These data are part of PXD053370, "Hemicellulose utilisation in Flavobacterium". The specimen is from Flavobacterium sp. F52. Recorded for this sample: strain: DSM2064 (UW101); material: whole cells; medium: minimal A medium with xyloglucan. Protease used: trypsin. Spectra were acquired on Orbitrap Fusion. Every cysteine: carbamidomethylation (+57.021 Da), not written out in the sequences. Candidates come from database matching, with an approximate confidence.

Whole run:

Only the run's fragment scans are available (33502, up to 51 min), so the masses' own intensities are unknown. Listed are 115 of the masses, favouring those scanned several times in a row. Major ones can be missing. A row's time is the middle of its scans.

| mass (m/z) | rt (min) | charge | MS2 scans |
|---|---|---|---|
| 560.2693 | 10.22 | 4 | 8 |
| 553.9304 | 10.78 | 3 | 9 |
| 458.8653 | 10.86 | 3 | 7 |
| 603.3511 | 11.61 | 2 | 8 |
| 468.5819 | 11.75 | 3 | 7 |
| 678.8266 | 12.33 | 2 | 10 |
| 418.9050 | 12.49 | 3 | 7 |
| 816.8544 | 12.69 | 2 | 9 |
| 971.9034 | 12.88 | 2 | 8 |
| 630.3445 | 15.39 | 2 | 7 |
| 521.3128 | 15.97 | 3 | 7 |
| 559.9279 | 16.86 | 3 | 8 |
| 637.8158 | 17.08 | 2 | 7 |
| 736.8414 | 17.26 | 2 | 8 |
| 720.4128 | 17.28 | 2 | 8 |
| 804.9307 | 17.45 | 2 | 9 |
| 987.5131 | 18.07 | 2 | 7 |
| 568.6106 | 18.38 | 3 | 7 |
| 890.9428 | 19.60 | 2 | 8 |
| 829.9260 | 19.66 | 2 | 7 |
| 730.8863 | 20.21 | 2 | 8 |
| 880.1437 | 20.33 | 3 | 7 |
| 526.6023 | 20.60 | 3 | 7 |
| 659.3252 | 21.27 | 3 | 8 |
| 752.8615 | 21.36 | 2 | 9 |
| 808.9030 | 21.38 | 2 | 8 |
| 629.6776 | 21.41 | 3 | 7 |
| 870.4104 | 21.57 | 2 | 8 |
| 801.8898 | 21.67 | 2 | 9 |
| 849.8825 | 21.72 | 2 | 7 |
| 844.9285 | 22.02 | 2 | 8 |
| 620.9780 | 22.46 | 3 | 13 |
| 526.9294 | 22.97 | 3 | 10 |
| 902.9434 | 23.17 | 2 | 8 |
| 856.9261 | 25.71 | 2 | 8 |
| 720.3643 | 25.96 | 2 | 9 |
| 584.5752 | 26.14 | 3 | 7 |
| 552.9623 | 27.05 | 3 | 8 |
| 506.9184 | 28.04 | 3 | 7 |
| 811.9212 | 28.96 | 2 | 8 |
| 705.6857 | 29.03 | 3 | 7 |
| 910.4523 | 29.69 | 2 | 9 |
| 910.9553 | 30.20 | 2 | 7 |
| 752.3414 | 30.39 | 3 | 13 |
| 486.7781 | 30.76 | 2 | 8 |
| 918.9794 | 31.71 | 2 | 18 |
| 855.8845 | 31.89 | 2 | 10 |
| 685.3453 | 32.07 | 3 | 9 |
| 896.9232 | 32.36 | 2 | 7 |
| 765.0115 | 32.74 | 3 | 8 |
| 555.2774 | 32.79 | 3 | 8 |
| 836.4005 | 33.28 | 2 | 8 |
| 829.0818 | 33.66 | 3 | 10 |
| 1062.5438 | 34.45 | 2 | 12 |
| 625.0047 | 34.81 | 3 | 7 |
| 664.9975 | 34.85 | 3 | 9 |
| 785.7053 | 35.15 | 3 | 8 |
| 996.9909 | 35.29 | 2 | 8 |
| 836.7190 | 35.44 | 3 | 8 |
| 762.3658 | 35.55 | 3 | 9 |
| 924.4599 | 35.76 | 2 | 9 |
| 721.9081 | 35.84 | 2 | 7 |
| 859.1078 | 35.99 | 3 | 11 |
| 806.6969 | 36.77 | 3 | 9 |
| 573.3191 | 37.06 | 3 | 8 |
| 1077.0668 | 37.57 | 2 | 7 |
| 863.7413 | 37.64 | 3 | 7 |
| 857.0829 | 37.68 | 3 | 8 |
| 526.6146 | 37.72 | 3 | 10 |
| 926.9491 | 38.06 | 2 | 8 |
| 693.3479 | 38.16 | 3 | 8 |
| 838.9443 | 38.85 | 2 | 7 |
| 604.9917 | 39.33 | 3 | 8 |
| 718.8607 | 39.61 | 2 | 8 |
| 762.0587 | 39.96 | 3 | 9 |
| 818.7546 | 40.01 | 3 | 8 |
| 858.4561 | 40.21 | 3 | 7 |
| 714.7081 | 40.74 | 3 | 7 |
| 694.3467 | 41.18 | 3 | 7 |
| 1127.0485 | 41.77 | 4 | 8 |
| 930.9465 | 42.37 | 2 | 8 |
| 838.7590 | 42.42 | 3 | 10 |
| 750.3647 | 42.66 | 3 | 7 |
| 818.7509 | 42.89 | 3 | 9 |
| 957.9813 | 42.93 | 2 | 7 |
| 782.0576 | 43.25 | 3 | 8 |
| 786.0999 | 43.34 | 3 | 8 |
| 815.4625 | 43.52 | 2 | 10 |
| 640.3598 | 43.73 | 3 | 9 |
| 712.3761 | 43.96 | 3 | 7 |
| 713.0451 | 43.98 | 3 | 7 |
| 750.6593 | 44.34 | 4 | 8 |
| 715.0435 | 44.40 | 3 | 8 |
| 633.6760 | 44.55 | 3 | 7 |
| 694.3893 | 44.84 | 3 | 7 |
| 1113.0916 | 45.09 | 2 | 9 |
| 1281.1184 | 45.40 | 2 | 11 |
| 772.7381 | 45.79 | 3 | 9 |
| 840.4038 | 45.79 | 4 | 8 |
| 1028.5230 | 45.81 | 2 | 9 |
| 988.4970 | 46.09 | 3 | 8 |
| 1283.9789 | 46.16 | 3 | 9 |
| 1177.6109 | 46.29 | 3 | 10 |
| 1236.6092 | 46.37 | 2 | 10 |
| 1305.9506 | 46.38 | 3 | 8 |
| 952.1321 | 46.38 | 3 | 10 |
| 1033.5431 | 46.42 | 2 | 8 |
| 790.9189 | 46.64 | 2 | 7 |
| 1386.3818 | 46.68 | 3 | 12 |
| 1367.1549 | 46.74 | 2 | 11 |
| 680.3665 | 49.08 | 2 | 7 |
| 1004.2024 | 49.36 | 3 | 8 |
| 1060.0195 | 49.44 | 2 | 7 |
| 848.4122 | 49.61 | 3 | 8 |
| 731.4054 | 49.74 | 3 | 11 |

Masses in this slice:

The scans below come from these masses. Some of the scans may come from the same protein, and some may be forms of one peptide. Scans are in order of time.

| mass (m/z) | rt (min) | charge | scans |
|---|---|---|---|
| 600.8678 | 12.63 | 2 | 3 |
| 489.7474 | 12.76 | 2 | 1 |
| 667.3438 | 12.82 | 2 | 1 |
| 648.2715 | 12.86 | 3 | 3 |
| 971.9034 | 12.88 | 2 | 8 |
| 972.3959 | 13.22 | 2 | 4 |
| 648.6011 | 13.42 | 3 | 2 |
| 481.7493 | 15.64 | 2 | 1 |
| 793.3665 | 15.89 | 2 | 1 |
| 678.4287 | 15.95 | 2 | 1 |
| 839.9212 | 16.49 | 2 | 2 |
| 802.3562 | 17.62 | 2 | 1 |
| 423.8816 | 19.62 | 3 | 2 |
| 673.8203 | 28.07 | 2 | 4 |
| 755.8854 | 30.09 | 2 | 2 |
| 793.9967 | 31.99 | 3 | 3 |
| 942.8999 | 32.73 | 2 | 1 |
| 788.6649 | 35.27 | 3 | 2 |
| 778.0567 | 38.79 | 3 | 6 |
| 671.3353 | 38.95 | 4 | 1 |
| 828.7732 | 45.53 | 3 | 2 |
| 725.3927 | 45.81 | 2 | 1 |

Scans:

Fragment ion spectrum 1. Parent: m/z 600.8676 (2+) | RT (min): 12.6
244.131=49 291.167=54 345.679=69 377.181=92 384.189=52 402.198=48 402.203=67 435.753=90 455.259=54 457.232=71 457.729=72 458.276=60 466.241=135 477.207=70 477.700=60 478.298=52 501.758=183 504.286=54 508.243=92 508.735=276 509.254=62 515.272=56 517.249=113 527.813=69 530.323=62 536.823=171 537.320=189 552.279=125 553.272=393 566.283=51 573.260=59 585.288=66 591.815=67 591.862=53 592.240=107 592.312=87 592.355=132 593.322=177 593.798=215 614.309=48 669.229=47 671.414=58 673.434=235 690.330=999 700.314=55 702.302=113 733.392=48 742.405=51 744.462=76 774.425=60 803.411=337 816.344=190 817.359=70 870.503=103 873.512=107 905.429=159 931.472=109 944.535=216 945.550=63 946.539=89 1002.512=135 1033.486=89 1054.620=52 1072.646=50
Rank 1: KKAETIAQIAK
Chance of being right: 99%
Could also be: none
Marked peaks:
530.32 y5
744.46 y7
873.51 y8
944.54 y9
1072.65 y10
536.82 y10^2+
671.41 b6
870.50 b8
435.75 b8^2+
1054.62 b10
527.81 b10^2+
591.86 prec-H2O^2+
592.36 prec-NH3^2+
537.32 y10^2+ isotope

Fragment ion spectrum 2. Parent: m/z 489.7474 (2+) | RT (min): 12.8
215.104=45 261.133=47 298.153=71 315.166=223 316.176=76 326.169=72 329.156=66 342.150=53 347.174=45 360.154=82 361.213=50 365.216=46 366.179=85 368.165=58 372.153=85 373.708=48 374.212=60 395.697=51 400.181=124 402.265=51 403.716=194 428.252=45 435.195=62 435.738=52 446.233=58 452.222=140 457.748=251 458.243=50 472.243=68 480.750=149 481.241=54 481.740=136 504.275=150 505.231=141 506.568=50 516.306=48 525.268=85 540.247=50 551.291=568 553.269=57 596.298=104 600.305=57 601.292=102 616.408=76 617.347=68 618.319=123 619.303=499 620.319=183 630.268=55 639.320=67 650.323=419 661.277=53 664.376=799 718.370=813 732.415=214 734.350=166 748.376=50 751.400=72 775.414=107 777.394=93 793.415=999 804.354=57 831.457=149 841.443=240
Rank 1: M(+15.99)LVDNAATK
Chance of being right: 99%
Could also be: none
Marked peaks:
504.28 y5
619.30 y6
718.37 y7
831.46 y8
601.29 y6-H2O
525.27 b5-CH4SO
457.75 prec-CH4SO^2+
480.75 prec-H2O^2+
481.24 prec-NH3^2+
372.15 internal DNAA
400.18 internal VDNA
Likely co-fragmented peptide: GKELVYNR, charge 2, m/z 489.77; its peaks: b3 315.17, b4 428.25, y3 452.22, y4 551.29, y5 664.38, y6 793.42

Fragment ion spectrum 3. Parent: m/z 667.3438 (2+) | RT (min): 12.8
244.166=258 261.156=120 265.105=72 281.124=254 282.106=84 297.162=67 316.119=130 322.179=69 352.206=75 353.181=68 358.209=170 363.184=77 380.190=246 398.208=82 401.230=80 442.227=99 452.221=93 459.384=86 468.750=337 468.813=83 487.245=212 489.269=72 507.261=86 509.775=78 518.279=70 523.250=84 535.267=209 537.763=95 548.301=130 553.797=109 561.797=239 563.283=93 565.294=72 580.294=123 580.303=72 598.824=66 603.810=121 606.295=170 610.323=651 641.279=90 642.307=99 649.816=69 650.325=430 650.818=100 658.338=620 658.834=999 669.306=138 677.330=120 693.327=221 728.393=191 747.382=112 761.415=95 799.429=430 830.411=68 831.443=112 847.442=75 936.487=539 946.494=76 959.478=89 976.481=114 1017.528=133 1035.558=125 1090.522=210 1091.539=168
Rank 1: NPSVHAAAVENPK
Chance of being right: 99%
Could also be: none
Marked peaks:
244.17 y2
358.21 y3
487.25 y4
728.39 y7
799.43 y8
936.49 y9
468.75 y9^2+
1035.56 y10
518.28 y10^2+
561.80 y11^2+
610.32 y12^2+
398.21 b4
535.27 b5
606.30 b6
677.33 b7
847.44 b9
976.48 b10
1090.52 b11
1017.53 y10-H2O
509.78 y10-NH3^2+
281.12 b3-H2O
282.11 b3-NH3
380.19 b4-H2O
830.41 b9-NH3
658.34 prec-H2O^2+
658.83 prec-NH3^2+

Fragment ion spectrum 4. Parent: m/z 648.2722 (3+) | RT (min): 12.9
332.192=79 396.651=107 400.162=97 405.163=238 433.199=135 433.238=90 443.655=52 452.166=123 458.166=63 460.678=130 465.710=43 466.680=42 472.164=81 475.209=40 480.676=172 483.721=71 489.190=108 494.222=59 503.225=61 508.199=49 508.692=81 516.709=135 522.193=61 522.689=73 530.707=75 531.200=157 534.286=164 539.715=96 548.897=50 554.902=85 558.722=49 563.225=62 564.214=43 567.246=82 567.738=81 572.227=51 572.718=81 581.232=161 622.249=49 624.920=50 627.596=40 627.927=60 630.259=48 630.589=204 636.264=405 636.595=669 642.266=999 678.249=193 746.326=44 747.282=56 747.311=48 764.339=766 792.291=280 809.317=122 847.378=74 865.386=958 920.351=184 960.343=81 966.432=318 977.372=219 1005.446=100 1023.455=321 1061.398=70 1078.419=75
Rank 1: FDHYDNQGTTDDTTGQK
Chance of being right: 99%
Could also be: none
Marked peaks:
332.19 y3
433.24 y4
534.29 y5
764.34 y7
865.39 y8
433.20 y8^2+
966.43 y9
483.72 y9^2+
1023.46 y10
400.16 b3
563.23 b4
678.25 b5
792.29 b6
396.65 b6^2+
920.35 b7
460.68 b7^2+
977.37 b8
489.19 b8^2+
1078.42 b9
539.72 b9^2+
746.33 y7-H2O
747.31 y7-NH3
847.38 y8-H2O
475.21 y9-NH3^2+
1005.45 y10-H2O
503.23 y10-H2O^2+
452.17 b7-NH3^2+
960.34 b8-NH3
480.68 b8-NH3^2+
1061.40 b9-NH3
530.71 b9-H2O^2+
531.20 b9-NH3^2+
581.23 b10-H2O^2+
747.28 b13-NH3^2+
642.27 prec-H2O^3+

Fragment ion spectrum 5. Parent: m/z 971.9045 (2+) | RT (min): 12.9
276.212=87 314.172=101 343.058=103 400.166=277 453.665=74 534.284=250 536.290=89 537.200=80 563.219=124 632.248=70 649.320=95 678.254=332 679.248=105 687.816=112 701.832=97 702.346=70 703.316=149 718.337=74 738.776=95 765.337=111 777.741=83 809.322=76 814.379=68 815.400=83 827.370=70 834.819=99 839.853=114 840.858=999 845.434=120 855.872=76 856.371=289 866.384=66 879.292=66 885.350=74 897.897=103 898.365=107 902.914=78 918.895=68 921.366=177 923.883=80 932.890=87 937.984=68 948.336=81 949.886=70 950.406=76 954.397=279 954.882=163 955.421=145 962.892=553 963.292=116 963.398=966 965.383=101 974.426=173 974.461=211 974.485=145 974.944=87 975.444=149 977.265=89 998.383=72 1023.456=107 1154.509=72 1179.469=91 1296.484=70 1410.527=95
Same neutral mass as scan 4, in a different charge state and at about the same time. Recurring here: that scan's b3, b4, b5, y5 and y10.
Rank 1: FDHYDNQGTTDDTTGQK
Chance of being right: 99%
Could also be: none
Marked peaks:
534.28 y5
649.32 y6
1023.46 y10
840.86 y15^2+
898.37 y16^2+
400.17 b3
563.22 b4
678.25 b5
1179.47 b10
834.82 b15^2+
962.89 prec-H2O^2+
963.40 prec-NH3^2+

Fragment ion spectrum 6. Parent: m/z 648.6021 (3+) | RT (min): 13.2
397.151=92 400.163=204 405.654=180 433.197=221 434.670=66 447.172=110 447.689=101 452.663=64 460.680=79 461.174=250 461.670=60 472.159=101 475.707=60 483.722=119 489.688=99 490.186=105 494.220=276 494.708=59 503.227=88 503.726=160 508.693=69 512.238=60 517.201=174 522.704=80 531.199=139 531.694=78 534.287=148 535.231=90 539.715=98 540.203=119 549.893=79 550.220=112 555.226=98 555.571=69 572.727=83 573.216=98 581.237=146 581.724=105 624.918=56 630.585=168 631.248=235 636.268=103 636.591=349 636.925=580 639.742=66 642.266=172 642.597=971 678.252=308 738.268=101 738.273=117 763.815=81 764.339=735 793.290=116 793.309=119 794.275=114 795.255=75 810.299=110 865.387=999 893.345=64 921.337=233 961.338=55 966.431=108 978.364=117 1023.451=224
Compared with scan 4, this peptide measures about 0.99 Da heavier. Shared peaks include scan 4's b5, y5, y7, y8, y8^2+, y9, y9^2+ and y10. Shifted by that mass, divided by the ion's charge: that scan's b6 to 793.29, b6^2+ to 397.15, b7 to 921.34, b7^2+ to 461.17, b8 to 978.36.
Rank 1: FDHYDN(+0.98)QGTTDDTTGQK
Chance of being right: 90%
Could also be: FDHYDNQ(+0.98)GTTDDTTGQK, probability 5%
The site of the modification is ambiguous.
Marked peaks (top candidate):
534.29 y5
764.34 y7
865.39 y8
433.20 y8^2+
966.43 y9
483.72 y9^2+
1023.45 y10
512.24 y10^2+
400.16 b3
678.25 b5
793.29 b6
397.15 b6^2+
921.34 b7
461.17 b7^2+
978.36 b8
489.69 b8^2+
540.20 b9^2+
503.23 y10-H2O^2+
503.73 y10-NH3^2+
763.82 y14-H2O^2+
452.66 b7-NH3^2+
961.34 b8-NH3
531.20 b9-H2O^2+
531.69 b9-NH3^2+
581.72 b10-H2O^2+
639.74 b11-NH3^2+
893.35 a7
642.60 prec-H2O^3+
490.19 b8^2+ isotope

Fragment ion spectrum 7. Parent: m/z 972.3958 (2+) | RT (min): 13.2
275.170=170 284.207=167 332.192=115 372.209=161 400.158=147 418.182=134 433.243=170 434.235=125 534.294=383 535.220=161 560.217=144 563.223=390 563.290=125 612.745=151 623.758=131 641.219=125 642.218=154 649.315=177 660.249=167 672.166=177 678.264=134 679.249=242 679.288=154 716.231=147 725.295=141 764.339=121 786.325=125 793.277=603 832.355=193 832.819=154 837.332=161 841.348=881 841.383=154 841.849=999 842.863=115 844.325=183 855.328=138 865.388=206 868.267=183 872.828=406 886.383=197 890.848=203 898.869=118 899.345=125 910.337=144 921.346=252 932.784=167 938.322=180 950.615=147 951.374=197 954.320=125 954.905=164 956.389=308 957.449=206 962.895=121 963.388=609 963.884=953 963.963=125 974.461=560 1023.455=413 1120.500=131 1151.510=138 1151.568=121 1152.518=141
Same neutral mass as scan 6, in a different charge state and at about the same time. Shared peaks include scan 6's b3, b6, b7, y5, y7, y8 and y10.
Rank 1: FDHYDN(+0.98)QGTTDDTTGQK
Chance of being right: 98%
Could also be: none
Marked peaks:
275.17 y2
332.19 y3
433.24 y4
534.29 y5
649.32 y6
764.34 y7
865.39 y8
1023.46 y10
1151.51 y11
841.35 y15^2+
898.87 y16^2+
400.16 b3
563.22 b4
793.28 b6
921.35 b7
899.35 b16^2+
660.25 b5-H2O
963.39 prec-H2O^2+
963.88 prec-NH3^2+
841.85 y15^2+ isotope
1152.52 y11 isotope

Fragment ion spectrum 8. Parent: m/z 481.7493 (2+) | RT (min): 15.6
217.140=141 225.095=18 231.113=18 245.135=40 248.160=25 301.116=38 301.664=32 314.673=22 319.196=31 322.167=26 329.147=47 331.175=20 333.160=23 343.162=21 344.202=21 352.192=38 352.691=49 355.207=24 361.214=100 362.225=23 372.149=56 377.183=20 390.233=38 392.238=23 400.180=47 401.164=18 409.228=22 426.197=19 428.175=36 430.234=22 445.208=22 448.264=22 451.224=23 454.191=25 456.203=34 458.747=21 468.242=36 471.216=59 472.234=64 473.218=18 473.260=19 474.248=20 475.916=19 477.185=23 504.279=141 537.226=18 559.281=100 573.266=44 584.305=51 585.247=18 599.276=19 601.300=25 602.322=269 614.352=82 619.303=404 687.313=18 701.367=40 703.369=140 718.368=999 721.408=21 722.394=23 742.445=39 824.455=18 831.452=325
Relative to scan 2, the neutral mass is about 16.00 Da lighter. Shared peaks include scan 2's y5, y6, y7 and y8.
Rank 1: MLVDNAATK
Chance of being right: 99%
Could also be: none
Marked peaks:
248.16 y2
319.20 y3
390.23 y4
504.28 y5
619.30 y6
718.37 y7
831.45 y8
245.14 b2
344.20 b3
573.27 b5
601.30 y6-H2O
217.14 a2
301.12 internal DNA
329.15 internal VDN
372.15 internal DNAA
400.18 internal VDNA

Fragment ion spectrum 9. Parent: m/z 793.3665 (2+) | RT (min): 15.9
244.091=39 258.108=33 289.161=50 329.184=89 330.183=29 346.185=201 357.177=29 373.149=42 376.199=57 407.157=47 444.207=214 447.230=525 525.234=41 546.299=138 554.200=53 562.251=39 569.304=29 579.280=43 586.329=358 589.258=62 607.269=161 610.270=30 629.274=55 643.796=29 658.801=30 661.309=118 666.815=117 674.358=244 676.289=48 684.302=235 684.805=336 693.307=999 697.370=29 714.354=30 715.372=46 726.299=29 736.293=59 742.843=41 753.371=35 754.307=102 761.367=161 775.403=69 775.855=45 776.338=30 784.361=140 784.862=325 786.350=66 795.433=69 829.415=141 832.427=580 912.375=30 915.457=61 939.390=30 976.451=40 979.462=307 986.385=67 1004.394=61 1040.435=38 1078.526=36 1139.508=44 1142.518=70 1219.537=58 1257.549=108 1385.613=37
Rank 1: TVQDYM(+15.99)GTQVTGGGR
Chance of being right: 70%
Could also be: TVQDYM(+15.99)GTQVTGNR, probability 20%
More than one sequence is compatible with the scan.
Marked peaks (top candidate):
289.16 y3
346.19 y4
447.23 y5
546.30 y6
674.36 y7
775.40 y8
832.43 y9
979.46 y10
1142.52 y11
1257.55 y12
629.27 y12^2+
1385.61 y13
693.31 y13^2+
742.84 y14^2+
329.18 b3
444.21 b4
607.27 b5
754.31 b6
912.38 b8
1040.44 b9
1139.51 b10
915.46 y10-CH4SO
1078.53 y11-CH4SO
661.31 y13-CH4SO^2+
684.30 y13-H2O^2+
589.26 b5-H2O
736.29 b6-H2O
579.28 a5
761.37 prec-CH4SO^2+
784.36 prec-H2O^2+
784.86 prec-NH3^2+
244.09 internal QD
407.16 internal QDY
684.81 y13-H2O^2+ isotope

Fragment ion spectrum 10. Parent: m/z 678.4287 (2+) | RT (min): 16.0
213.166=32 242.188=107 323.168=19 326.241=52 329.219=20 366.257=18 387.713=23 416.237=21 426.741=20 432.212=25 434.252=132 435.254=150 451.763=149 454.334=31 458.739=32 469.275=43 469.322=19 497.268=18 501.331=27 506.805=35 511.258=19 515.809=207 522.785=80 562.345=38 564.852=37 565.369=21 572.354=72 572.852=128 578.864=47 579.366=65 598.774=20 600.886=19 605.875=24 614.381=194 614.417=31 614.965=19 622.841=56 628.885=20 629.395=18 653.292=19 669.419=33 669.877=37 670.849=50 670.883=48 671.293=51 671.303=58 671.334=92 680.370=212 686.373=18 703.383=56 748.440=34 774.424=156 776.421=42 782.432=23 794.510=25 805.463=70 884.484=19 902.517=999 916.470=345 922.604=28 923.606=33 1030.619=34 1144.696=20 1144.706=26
Rank 1: KLVIQGRGLPFK
Chance of being right: 65%
Could also be: none
Marked peaks:
902.52 y8
451.76 y8^2+
614.38 y11^2+
242.19 b2
454.33 b4
565.37 b5-NH3
669.42 prec-H2O^2+
326.24 internal LVI

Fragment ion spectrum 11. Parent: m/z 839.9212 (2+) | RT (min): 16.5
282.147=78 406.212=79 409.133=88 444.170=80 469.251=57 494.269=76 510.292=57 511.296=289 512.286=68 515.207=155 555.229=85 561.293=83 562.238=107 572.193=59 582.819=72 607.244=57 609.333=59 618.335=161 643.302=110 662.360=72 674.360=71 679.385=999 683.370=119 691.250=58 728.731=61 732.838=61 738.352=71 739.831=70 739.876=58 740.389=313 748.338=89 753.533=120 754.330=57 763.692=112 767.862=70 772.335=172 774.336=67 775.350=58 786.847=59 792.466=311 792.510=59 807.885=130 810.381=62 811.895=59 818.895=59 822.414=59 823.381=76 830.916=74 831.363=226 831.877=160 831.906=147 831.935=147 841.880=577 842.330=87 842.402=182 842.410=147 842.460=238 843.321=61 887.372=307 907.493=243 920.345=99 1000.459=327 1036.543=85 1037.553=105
Rank 1: AENEAKEDIPAPAPAR
Chance of being right: 99%
Could also be: none
Marked peaks:
511.30 y5
679.39 y7
792.47 y8
907.49 y9
1036.54 y10
582.82 y11^2+
618.34 y12^2+
739.88 y14^2+
444.17 b4
515.21 b5
643.30 b6
772.34 b7
887.37 b8
1000.46 b9
494.27 y5-NH3
662.36 y7-NH3
609.33 y12-H2O^2+
754.33 b7-H2O
830.92 prec-H2O^2+
1037.55 y10 isotope

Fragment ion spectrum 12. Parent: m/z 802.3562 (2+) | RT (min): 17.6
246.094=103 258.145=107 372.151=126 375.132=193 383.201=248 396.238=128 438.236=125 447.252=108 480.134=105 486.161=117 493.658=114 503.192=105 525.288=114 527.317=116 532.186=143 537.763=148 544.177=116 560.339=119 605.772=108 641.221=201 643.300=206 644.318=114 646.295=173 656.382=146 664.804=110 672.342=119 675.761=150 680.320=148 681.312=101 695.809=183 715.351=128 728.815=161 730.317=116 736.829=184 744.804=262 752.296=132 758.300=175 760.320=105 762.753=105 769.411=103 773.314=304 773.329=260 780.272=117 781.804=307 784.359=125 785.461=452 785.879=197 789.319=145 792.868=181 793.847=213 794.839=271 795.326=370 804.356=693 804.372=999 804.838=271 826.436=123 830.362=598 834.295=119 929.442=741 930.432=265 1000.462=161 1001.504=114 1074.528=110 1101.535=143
Rank 1: MNEQTAVN(+0.98)NYYQK
Chance of being right: 90%
Could also be: MNEQTAVNN(+0.98)YYQK, probability 5%
The site of the modification is ambiguous.
From: Amidinotransferase (SAMN02927916_3602, A0ABY0M042, Flavobacterium anhuiense)
Marked peaks (top candidate):
438.24 y3
715.35 y5
830.36 y6
929.44 y7
1000.46 y8
1101.54 y9
736.83 y12^2+
246.09 b2
375.13 b3
503.19 b4
258.15 y2-NH3
486.16 b4-NH3
793.85 prec-NH3^2+
372.15 internal NEQ

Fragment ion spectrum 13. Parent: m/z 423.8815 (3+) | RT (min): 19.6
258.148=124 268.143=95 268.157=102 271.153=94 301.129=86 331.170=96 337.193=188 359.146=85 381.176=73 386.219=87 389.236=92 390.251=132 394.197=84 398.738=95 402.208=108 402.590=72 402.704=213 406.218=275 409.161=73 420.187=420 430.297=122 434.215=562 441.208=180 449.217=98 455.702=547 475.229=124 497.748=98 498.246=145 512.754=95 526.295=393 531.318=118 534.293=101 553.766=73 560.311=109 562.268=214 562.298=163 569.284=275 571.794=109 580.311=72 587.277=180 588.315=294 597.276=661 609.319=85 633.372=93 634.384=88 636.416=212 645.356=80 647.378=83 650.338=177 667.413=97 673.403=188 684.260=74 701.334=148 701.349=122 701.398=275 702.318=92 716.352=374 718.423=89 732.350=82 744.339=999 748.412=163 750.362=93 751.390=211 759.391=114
Rank 1: RGGYYFHIEK
Chance of being right: 90%
Could also be: RGGYYFHLEK, probability 5%
Leucine and isoleucine cannot be told apart here.
From: TIGR02453 family protein (BB050_01716, A0AAC9D1Q2, Flavobacterium anhuiense)
Marked peaks (top candidate):
389.24 y3
526.30 y4
337.19 y5^2+
271.15 b3
434.22 b4
597.28 b5
744.34 b6
441.21 b7^2+
497.75 b8^2+
562.27 b9^2+
258.15 y2-H2O
553.77 b9-NH3^2+
406.22 a4
569.28 a5
716.35 a6

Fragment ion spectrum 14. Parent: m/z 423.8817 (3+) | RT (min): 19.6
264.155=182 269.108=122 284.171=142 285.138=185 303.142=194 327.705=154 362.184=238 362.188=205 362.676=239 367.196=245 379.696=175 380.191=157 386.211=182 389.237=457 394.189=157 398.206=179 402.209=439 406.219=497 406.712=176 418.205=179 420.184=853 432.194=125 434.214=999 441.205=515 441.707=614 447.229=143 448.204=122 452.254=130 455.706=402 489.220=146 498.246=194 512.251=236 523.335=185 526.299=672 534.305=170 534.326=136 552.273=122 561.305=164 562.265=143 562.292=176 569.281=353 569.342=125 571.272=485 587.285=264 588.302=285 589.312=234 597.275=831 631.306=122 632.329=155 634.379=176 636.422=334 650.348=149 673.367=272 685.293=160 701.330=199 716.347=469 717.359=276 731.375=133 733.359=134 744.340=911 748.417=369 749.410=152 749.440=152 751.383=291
The same precursor as scan 13 and at about the same time. Recurring here: that scan's b4, b5, b6, b7^2+, b9^2+, y3 and y4.
Rank 1: RGGYYFHIEK
Chance of being right: 90%
Could also be: RGGYYFHLEK, probability 5%
Leucine and isoleucine cannot be told apart here.
From: TIGR02453 family protein (BB050_01716, A0AAC9D1Q2, Flavobacterium anhuiense)
Marked peaks (top candidate):
389.24 y3
526.30 y4
673.37 y5
434.21 b4
597.28 b5
744.34 b6
441.21 b7^2+
562.27 b9^2+
432.19 b7-H2O^2+
406.22 a4
569.28 a5
716.35 a6
418.21 prec-NH3^3+
380.19 internal HIE

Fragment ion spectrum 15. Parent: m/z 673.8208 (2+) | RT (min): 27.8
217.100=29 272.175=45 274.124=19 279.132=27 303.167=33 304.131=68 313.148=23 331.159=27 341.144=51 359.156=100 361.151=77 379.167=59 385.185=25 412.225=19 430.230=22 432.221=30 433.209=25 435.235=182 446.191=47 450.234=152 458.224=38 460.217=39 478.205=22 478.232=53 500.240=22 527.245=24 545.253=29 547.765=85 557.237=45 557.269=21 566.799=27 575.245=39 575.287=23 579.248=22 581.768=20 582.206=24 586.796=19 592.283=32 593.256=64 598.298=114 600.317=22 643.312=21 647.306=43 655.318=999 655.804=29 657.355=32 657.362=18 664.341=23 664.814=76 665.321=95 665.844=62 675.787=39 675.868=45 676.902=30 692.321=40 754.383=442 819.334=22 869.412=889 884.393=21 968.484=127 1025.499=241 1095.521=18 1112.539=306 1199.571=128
Rank 1: FSSGVDVGYYPR
Chance of being right: 99%
Could also be: none
Marked peaks:
272.18 y2
435.24 y3
598.30 y4
655.32 y5
754.38 y6
869.41 y7
968.48 y8
1025.50 y9
1112.54 y10
1199.57 y11
379.17 b4
478.23 b5
593.26 b6
692.32 b7
1095.52 y10-NH3
547.77 y10-H2O^2+
217.10 b2-H2O
304.13 b3-H2O
361.15 b4-H2O
460.22 b5-H2O
575.25 b6-H2O
450.23 a5
664.81 prec-H2O^2+
665.32 prec-NH3^2+
331.16 internal SSGV
359.16 internal SGVD

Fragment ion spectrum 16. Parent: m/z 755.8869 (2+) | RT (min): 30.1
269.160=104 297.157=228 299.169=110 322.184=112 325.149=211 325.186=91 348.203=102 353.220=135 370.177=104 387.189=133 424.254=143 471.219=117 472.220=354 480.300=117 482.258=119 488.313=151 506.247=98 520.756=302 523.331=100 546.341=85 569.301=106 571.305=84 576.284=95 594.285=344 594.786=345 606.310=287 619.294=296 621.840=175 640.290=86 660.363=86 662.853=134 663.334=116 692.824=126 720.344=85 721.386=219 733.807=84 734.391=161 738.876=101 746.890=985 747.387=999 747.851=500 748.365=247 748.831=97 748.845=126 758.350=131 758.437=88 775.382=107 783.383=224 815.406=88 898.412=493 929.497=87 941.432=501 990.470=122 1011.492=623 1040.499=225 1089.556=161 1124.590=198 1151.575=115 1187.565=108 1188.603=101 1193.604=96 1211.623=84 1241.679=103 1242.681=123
Rank 1: EGLSILDYDKTEK
Chance of being right: 99%
Could also be: none
Marked peaks:
783.38 y6
898.41 y7
1011.49 y8
506.25 y8^2+
1124.59 y9
1211.62 y10
606.31 y10^2+
662.85 y11^2+
387.19 b4
1193.60 y10-H2O
482.26 b5-H2O
746.89 prec-H2O^2+
747.39 prec-H2O^2+ isotope

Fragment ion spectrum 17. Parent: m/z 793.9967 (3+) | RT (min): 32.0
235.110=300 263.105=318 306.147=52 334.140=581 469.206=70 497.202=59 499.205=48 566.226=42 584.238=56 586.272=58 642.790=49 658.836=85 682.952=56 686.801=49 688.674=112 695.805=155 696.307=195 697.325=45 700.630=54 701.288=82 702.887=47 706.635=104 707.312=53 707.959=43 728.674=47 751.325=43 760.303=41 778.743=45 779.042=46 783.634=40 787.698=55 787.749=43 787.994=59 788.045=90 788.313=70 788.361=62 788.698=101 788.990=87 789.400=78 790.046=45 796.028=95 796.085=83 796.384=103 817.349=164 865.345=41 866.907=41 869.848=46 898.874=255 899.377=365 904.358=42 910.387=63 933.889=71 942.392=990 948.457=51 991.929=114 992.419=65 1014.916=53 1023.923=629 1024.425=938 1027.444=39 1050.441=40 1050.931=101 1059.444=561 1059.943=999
Rank 1: DFAYSYNEPM(+15.99)HNDYFWHK
Chance of being right: 90%
Could also be: none
From: GldK (pkn1_2, A0A1G5KD68, Flavobacterium anhuiense)
Marked peaks:
695.81 y10^2+
817.35 y12^2+
898.87 y13^2+
942.39 y14^2+
1023.92 y15^2+
682.95 y15^3+
1059.44 y16^2+
706.64 y16^3+
263.11 b2
334.14 b3
497.20 b4
584.24 b5
992.42 y7-NH3
686.80 y10-H2O^2+
751.33 y11-H2O^2+
933.89 y14-NH3^2+
991.93 y15-CH4SO^2+
1014.92 y15-H2O^2+
1027.44 y16-CH4SO^2+
1050.44 y16-H2O^2+
1050.93 y16-NH3^2+
566.23 b5-H2O
235.11 a2
306.15 a3
469.21 a4
787.99 prec-H2O^3+
788.31 prec-NH3^3+
696.31 y10^2+ isotope
899.38 y13^2+ isotope
1024.43 y15^2+ isotope
1059.94 y16^2+ isotope

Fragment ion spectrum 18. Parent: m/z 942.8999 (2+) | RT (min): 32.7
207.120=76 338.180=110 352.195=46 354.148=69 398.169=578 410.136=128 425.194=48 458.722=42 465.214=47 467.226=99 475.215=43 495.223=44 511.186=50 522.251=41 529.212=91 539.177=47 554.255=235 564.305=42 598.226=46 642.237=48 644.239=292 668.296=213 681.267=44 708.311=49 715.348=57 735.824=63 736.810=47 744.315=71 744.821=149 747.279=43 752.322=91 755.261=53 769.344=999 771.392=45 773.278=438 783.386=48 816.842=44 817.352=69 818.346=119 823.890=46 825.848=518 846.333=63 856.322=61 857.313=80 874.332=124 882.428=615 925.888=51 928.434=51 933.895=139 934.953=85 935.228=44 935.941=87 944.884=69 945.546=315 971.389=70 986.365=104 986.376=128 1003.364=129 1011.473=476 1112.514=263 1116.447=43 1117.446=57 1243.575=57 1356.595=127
Rank 1: SFYMDETEITNSEYR
Chance of being right: 99%
Could also be: none
From: GldK (pkn1_2, A0A1G5KD68, Flavobacterium anhuiense)
Marked peaks:
338.18 y2
467.23 y3
554.26 y4
668.30 y5
769.34 y6
882.43 y7
1011.47 y8
1112.51 y9
1356.60 y11
744.32 y12^2+
825.85 y13^2+
398.17 b3
529.21 b4
644.24 b5
773.28 b6
874.33 b7
1003.36 b8
1116.45 b9
752.32 y6-NH3
816.84 y13-H2O^2+
755.26 b6-H2O
856.32 b7-H2O
846.33 a7
933.90 prec-H2O^2+
410.14 internal YMD
539.18 internal YMDE
1117.45 b9 isotope

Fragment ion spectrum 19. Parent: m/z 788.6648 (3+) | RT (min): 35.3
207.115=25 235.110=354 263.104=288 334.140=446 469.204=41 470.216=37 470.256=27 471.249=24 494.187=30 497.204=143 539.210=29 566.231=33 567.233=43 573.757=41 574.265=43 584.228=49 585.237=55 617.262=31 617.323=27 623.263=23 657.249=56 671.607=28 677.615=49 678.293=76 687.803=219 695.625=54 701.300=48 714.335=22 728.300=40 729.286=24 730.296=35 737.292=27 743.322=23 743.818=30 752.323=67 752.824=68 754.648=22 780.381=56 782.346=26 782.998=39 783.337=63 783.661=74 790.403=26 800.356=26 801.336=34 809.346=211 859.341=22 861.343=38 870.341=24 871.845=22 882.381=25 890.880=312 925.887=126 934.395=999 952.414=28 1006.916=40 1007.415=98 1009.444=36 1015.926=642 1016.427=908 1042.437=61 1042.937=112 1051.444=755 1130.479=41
Against scan 17, this peptide measures about 16.00 Da lighter. Shared peaks include that scan's b2, b3, b4 and b5. Shifted by that mass, divided by the ion's charge: scan 17's y10^2+ to 687.80, y12^2+ to 809.35, y13^2+ to 890.88, y14^2+ to 934.40, y15^2+ to 1015.93.
Rank 1: DFAYSYNEPMHNDYFWHK
Chance of being right: 99%
Could also be: none
From: GldK (pkn1_2, A0A1G5KD68, Flavobacterium anhuiense)
Marked peaks:
470.26 y3
617.32 y4
780.38 y5
1009.44 y7
573.76 y8^2+
687.80 y10^2+
752.32 y11^2+
809.35 y12^2+
890.88 y13^2+
934.40 y14^2+
1015.93 y15^2+
677.62 y15^3+
1051.44 y16^2+
701.30 y16^3+
263.10 b2
334.14 b3
497.20 b4
584.23 b5
861.34 b7
743.32 y11-H2O^2+
743.82 y11-NH3^2+
800.36 y12-H2O^2+
882.38 y13-NH3^2+
925.89 y14-NH3^2+
1006.92 y15-H2O^2+
1007.42 y15-NH3^2+
1042.44 y16-H2O^2+
1042.94 y16-NH3^2+
566.23 b5-H2O
729.29 b6-H2O
235.11 a2
469.20 a4
783.00 prec-NH3^3+
494.19 internal SYNE
752.82 y11^2+ isotope
783.34 prec-NH3^3+ isotope
1016.43 y15^2+ isotope

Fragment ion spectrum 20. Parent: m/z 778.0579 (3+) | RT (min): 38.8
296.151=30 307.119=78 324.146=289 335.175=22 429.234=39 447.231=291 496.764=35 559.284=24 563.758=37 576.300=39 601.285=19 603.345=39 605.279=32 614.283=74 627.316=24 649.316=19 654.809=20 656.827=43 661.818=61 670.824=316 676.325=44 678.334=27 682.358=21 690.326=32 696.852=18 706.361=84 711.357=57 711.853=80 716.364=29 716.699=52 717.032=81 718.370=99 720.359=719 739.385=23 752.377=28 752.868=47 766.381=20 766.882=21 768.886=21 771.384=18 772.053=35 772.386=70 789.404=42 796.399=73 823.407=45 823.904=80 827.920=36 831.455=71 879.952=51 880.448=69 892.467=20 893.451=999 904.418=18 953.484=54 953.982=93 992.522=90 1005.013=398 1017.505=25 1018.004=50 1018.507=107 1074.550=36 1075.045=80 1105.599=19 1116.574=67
Rank 1: WHPEKPYGMTLVPGGSFIMGK
Chance of being right: 99%
Could also be: none
From: GldK (pkn1_2, A0A1G5KD68, Flavobacterium anhuiense)
Marked peaks:
335.18 y3
682.36 y6
739.39 y7
796.40 y8
893.45 y9
447.23 y9^2+
992.52 y10
496.76 y10^2+
1105.60 y11
827.92 y16^2+
1005.01 y19^2+
324.15 b2
678.33 b5
563.76 b9^2+
614.28 b10^2+
670.82 b11^2+
720.36 b12^2+
768.89 b13^2+
605.28 b10-H2O^2+
661.82 b11-H2O^2+
711.36 b12-H2O^2+
711.85 b12-NH3^2+
296.15 a2
772.05 prec-H2O^3+
772.39 prec-NH3^3+
559.28 internal PGGSFI
Likely co-fragmented peptide: SVIEFLNNKSENQIDSLEVR, charge 3, m/z 778.73; its peaks: b4 429.23, b5 576.30, y5 603.35, y6 718.37, y7 831.46

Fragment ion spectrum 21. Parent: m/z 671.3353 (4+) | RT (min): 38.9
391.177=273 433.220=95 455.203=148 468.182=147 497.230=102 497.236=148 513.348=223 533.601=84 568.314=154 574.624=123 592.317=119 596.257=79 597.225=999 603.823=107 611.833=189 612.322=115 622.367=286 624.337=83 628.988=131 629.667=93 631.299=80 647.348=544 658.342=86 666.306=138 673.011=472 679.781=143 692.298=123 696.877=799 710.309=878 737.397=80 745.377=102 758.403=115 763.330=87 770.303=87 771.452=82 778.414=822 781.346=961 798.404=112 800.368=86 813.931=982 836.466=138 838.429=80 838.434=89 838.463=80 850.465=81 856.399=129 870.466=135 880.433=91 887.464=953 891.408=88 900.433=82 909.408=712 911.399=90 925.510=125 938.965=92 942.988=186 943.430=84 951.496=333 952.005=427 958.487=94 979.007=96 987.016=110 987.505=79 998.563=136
Rank 1: HSNEELAQFAYVASHDLQEPLRK
Chance of being right: 99%
Could also be: none
Marked peaks:
513.35 y4
998.56 y8
568.31 y9^2+
611.83 y10^2+
647.35 y11^2+
696.88 y12^2+
778.41 y13^2+
813.93 y14^2+
887.46 y15^2+
951.50 y16^2+
987.02 y17^2+
658.34 y17^3+
468.18 b4
597.23 b5
710.31 b6
781.35 b7
391.18 b7^2+
909.41 b8
455.20 b8^2+
942.99 y16-NH3^2+
692.30 b6-H2O
763.33 b7-H2O
952.01 y16^2+ isotope

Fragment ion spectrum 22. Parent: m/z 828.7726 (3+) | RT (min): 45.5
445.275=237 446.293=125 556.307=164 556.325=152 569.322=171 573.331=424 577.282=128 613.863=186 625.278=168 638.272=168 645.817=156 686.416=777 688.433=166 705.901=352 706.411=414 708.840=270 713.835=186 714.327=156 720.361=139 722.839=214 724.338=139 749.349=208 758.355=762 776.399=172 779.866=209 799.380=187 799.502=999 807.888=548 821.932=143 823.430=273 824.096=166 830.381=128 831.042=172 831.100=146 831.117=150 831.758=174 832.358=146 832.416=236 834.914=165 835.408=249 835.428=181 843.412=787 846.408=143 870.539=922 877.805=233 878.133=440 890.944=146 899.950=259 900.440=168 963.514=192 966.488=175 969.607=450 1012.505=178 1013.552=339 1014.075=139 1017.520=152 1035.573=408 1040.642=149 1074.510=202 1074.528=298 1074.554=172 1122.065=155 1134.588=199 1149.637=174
Rank 1: LKPFEADNGTPSWAVALLQNIAK with an M+1 precursor
Chance of being right: 90%
Could also be: none
Marked peaks:
445.28 y4
573.33 y5
686.42 y6
799.50 y7
870.54 y8
969.61 y9
1040.64 y10
613.86 y11^2+
705.90 y13^2+
556.31 y5-NH3
577.28 b11-NH3^2+
713.84 b13-NH3^2+
749.35 b14-NH3^2+
890.94 b17-NH3^2+

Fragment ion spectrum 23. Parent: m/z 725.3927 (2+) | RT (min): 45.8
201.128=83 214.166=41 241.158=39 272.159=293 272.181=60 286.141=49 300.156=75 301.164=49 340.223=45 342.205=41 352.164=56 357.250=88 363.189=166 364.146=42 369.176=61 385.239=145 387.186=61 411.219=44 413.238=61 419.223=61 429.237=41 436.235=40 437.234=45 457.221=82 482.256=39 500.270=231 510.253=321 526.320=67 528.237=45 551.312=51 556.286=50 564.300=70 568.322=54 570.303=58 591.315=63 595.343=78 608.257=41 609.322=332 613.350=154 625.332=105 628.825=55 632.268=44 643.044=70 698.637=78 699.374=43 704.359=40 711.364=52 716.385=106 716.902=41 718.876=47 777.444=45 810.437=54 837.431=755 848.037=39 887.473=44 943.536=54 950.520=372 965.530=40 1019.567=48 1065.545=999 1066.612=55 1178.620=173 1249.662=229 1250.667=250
Rank 1: SLALDLLDVFDTK
Chance of being right: 99%
Could also be: none
Marked peaks:
363.19 y3
510.25 y4
609.32 y5
837.43 y7
419.22 y7^2+
950.52 y8
1065.55 y9
1178.62 y10
1249.66 y11
625.33 y11^2+
272.16 b3
385.24 b4
500.27 b5
613.35 b6
591.32 y5-H2O
482.26 b5-H2O
595.34 b6-H2O
357.25 a4
716.39 prec-H2O^2+
300.16 internal ALD
364.15 internal FDT
413.24 internal LALD
1250.67 y11 isotope

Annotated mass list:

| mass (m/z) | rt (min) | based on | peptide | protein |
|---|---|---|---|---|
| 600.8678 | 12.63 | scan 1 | KKAETIAQIAK | - |
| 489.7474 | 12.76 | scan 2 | M(+15.99)LVDNAATK | - |
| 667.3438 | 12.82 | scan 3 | NPSVHAAAVENPK | - |
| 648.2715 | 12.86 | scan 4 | FDHYDNQGTTDDTTGQK | - |
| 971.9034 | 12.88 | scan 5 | FDHYDNQGTTDDTTGQK | - |
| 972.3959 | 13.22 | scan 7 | FDHYDN(+0.98)QGTTDDTTGQK | - |
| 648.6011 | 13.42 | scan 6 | FDHYDN(+0.98)QGTTDDTTGQK (site uncertain) | - |
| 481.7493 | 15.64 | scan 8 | MLVDNAATK | - |
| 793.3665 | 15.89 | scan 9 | TVQDYM(+15.99)GTQVTGGGR (uncertain) | - |
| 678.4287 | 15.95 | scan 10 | KLVIQGRGLPFK (uncertain) | - |
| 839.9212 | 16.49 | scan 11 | AENEAKEDIPAPAPAR | - |
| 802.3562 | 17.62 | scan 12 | MNEQTAVN(+0.98)NYYQK (site uncertain) | Amidinotransferase (A0ABY0M042) |
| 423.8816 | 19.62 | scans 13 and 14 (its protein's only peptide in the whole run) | RGGYYFHIEK | TIGR02453 family protein (A0AAC9D1Q2) (rests on one peptide) |
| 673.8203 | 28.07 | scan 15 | FSSGVDVGYYPR | - |
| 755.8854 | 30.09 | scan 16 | EGLSILDYDKTEK | - |
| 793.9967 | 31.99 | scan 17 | DFAYSYNEPM(+15.99)HNDYFWHK | GldK (A0A1G5KD68) |
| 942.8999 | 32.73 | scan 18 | SFYMDETEITNSEYR | GldK (A0A1G5KD68) |
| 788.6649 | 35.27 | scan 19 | DFAYSYNEPMHNDYFWHK | GldK (A0A1G5KD68) |
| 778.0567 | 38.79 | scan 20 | WHPEKPYGMTLVPGGSFIMGK | GldK (A0A1G5KD68) |
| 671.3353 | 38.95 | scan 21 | HSNEELAQFAYVASHDLQEPLRK | - |
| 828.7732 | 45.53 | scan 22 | LKPFEADNGTPSWAVALLQNIAK with an M+1 precursor | - |
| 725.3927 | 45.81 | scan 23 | SLALDLLDVFDTK | - |

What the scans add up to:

- Scans 17, 18, 19 and 20: 3 peptides of GldK (pkn1_2, A0A1G5KD68, Flavobacterium anhuiense). These scans cover residues 34-54, 74-88 and 249-266 of its 464 residues.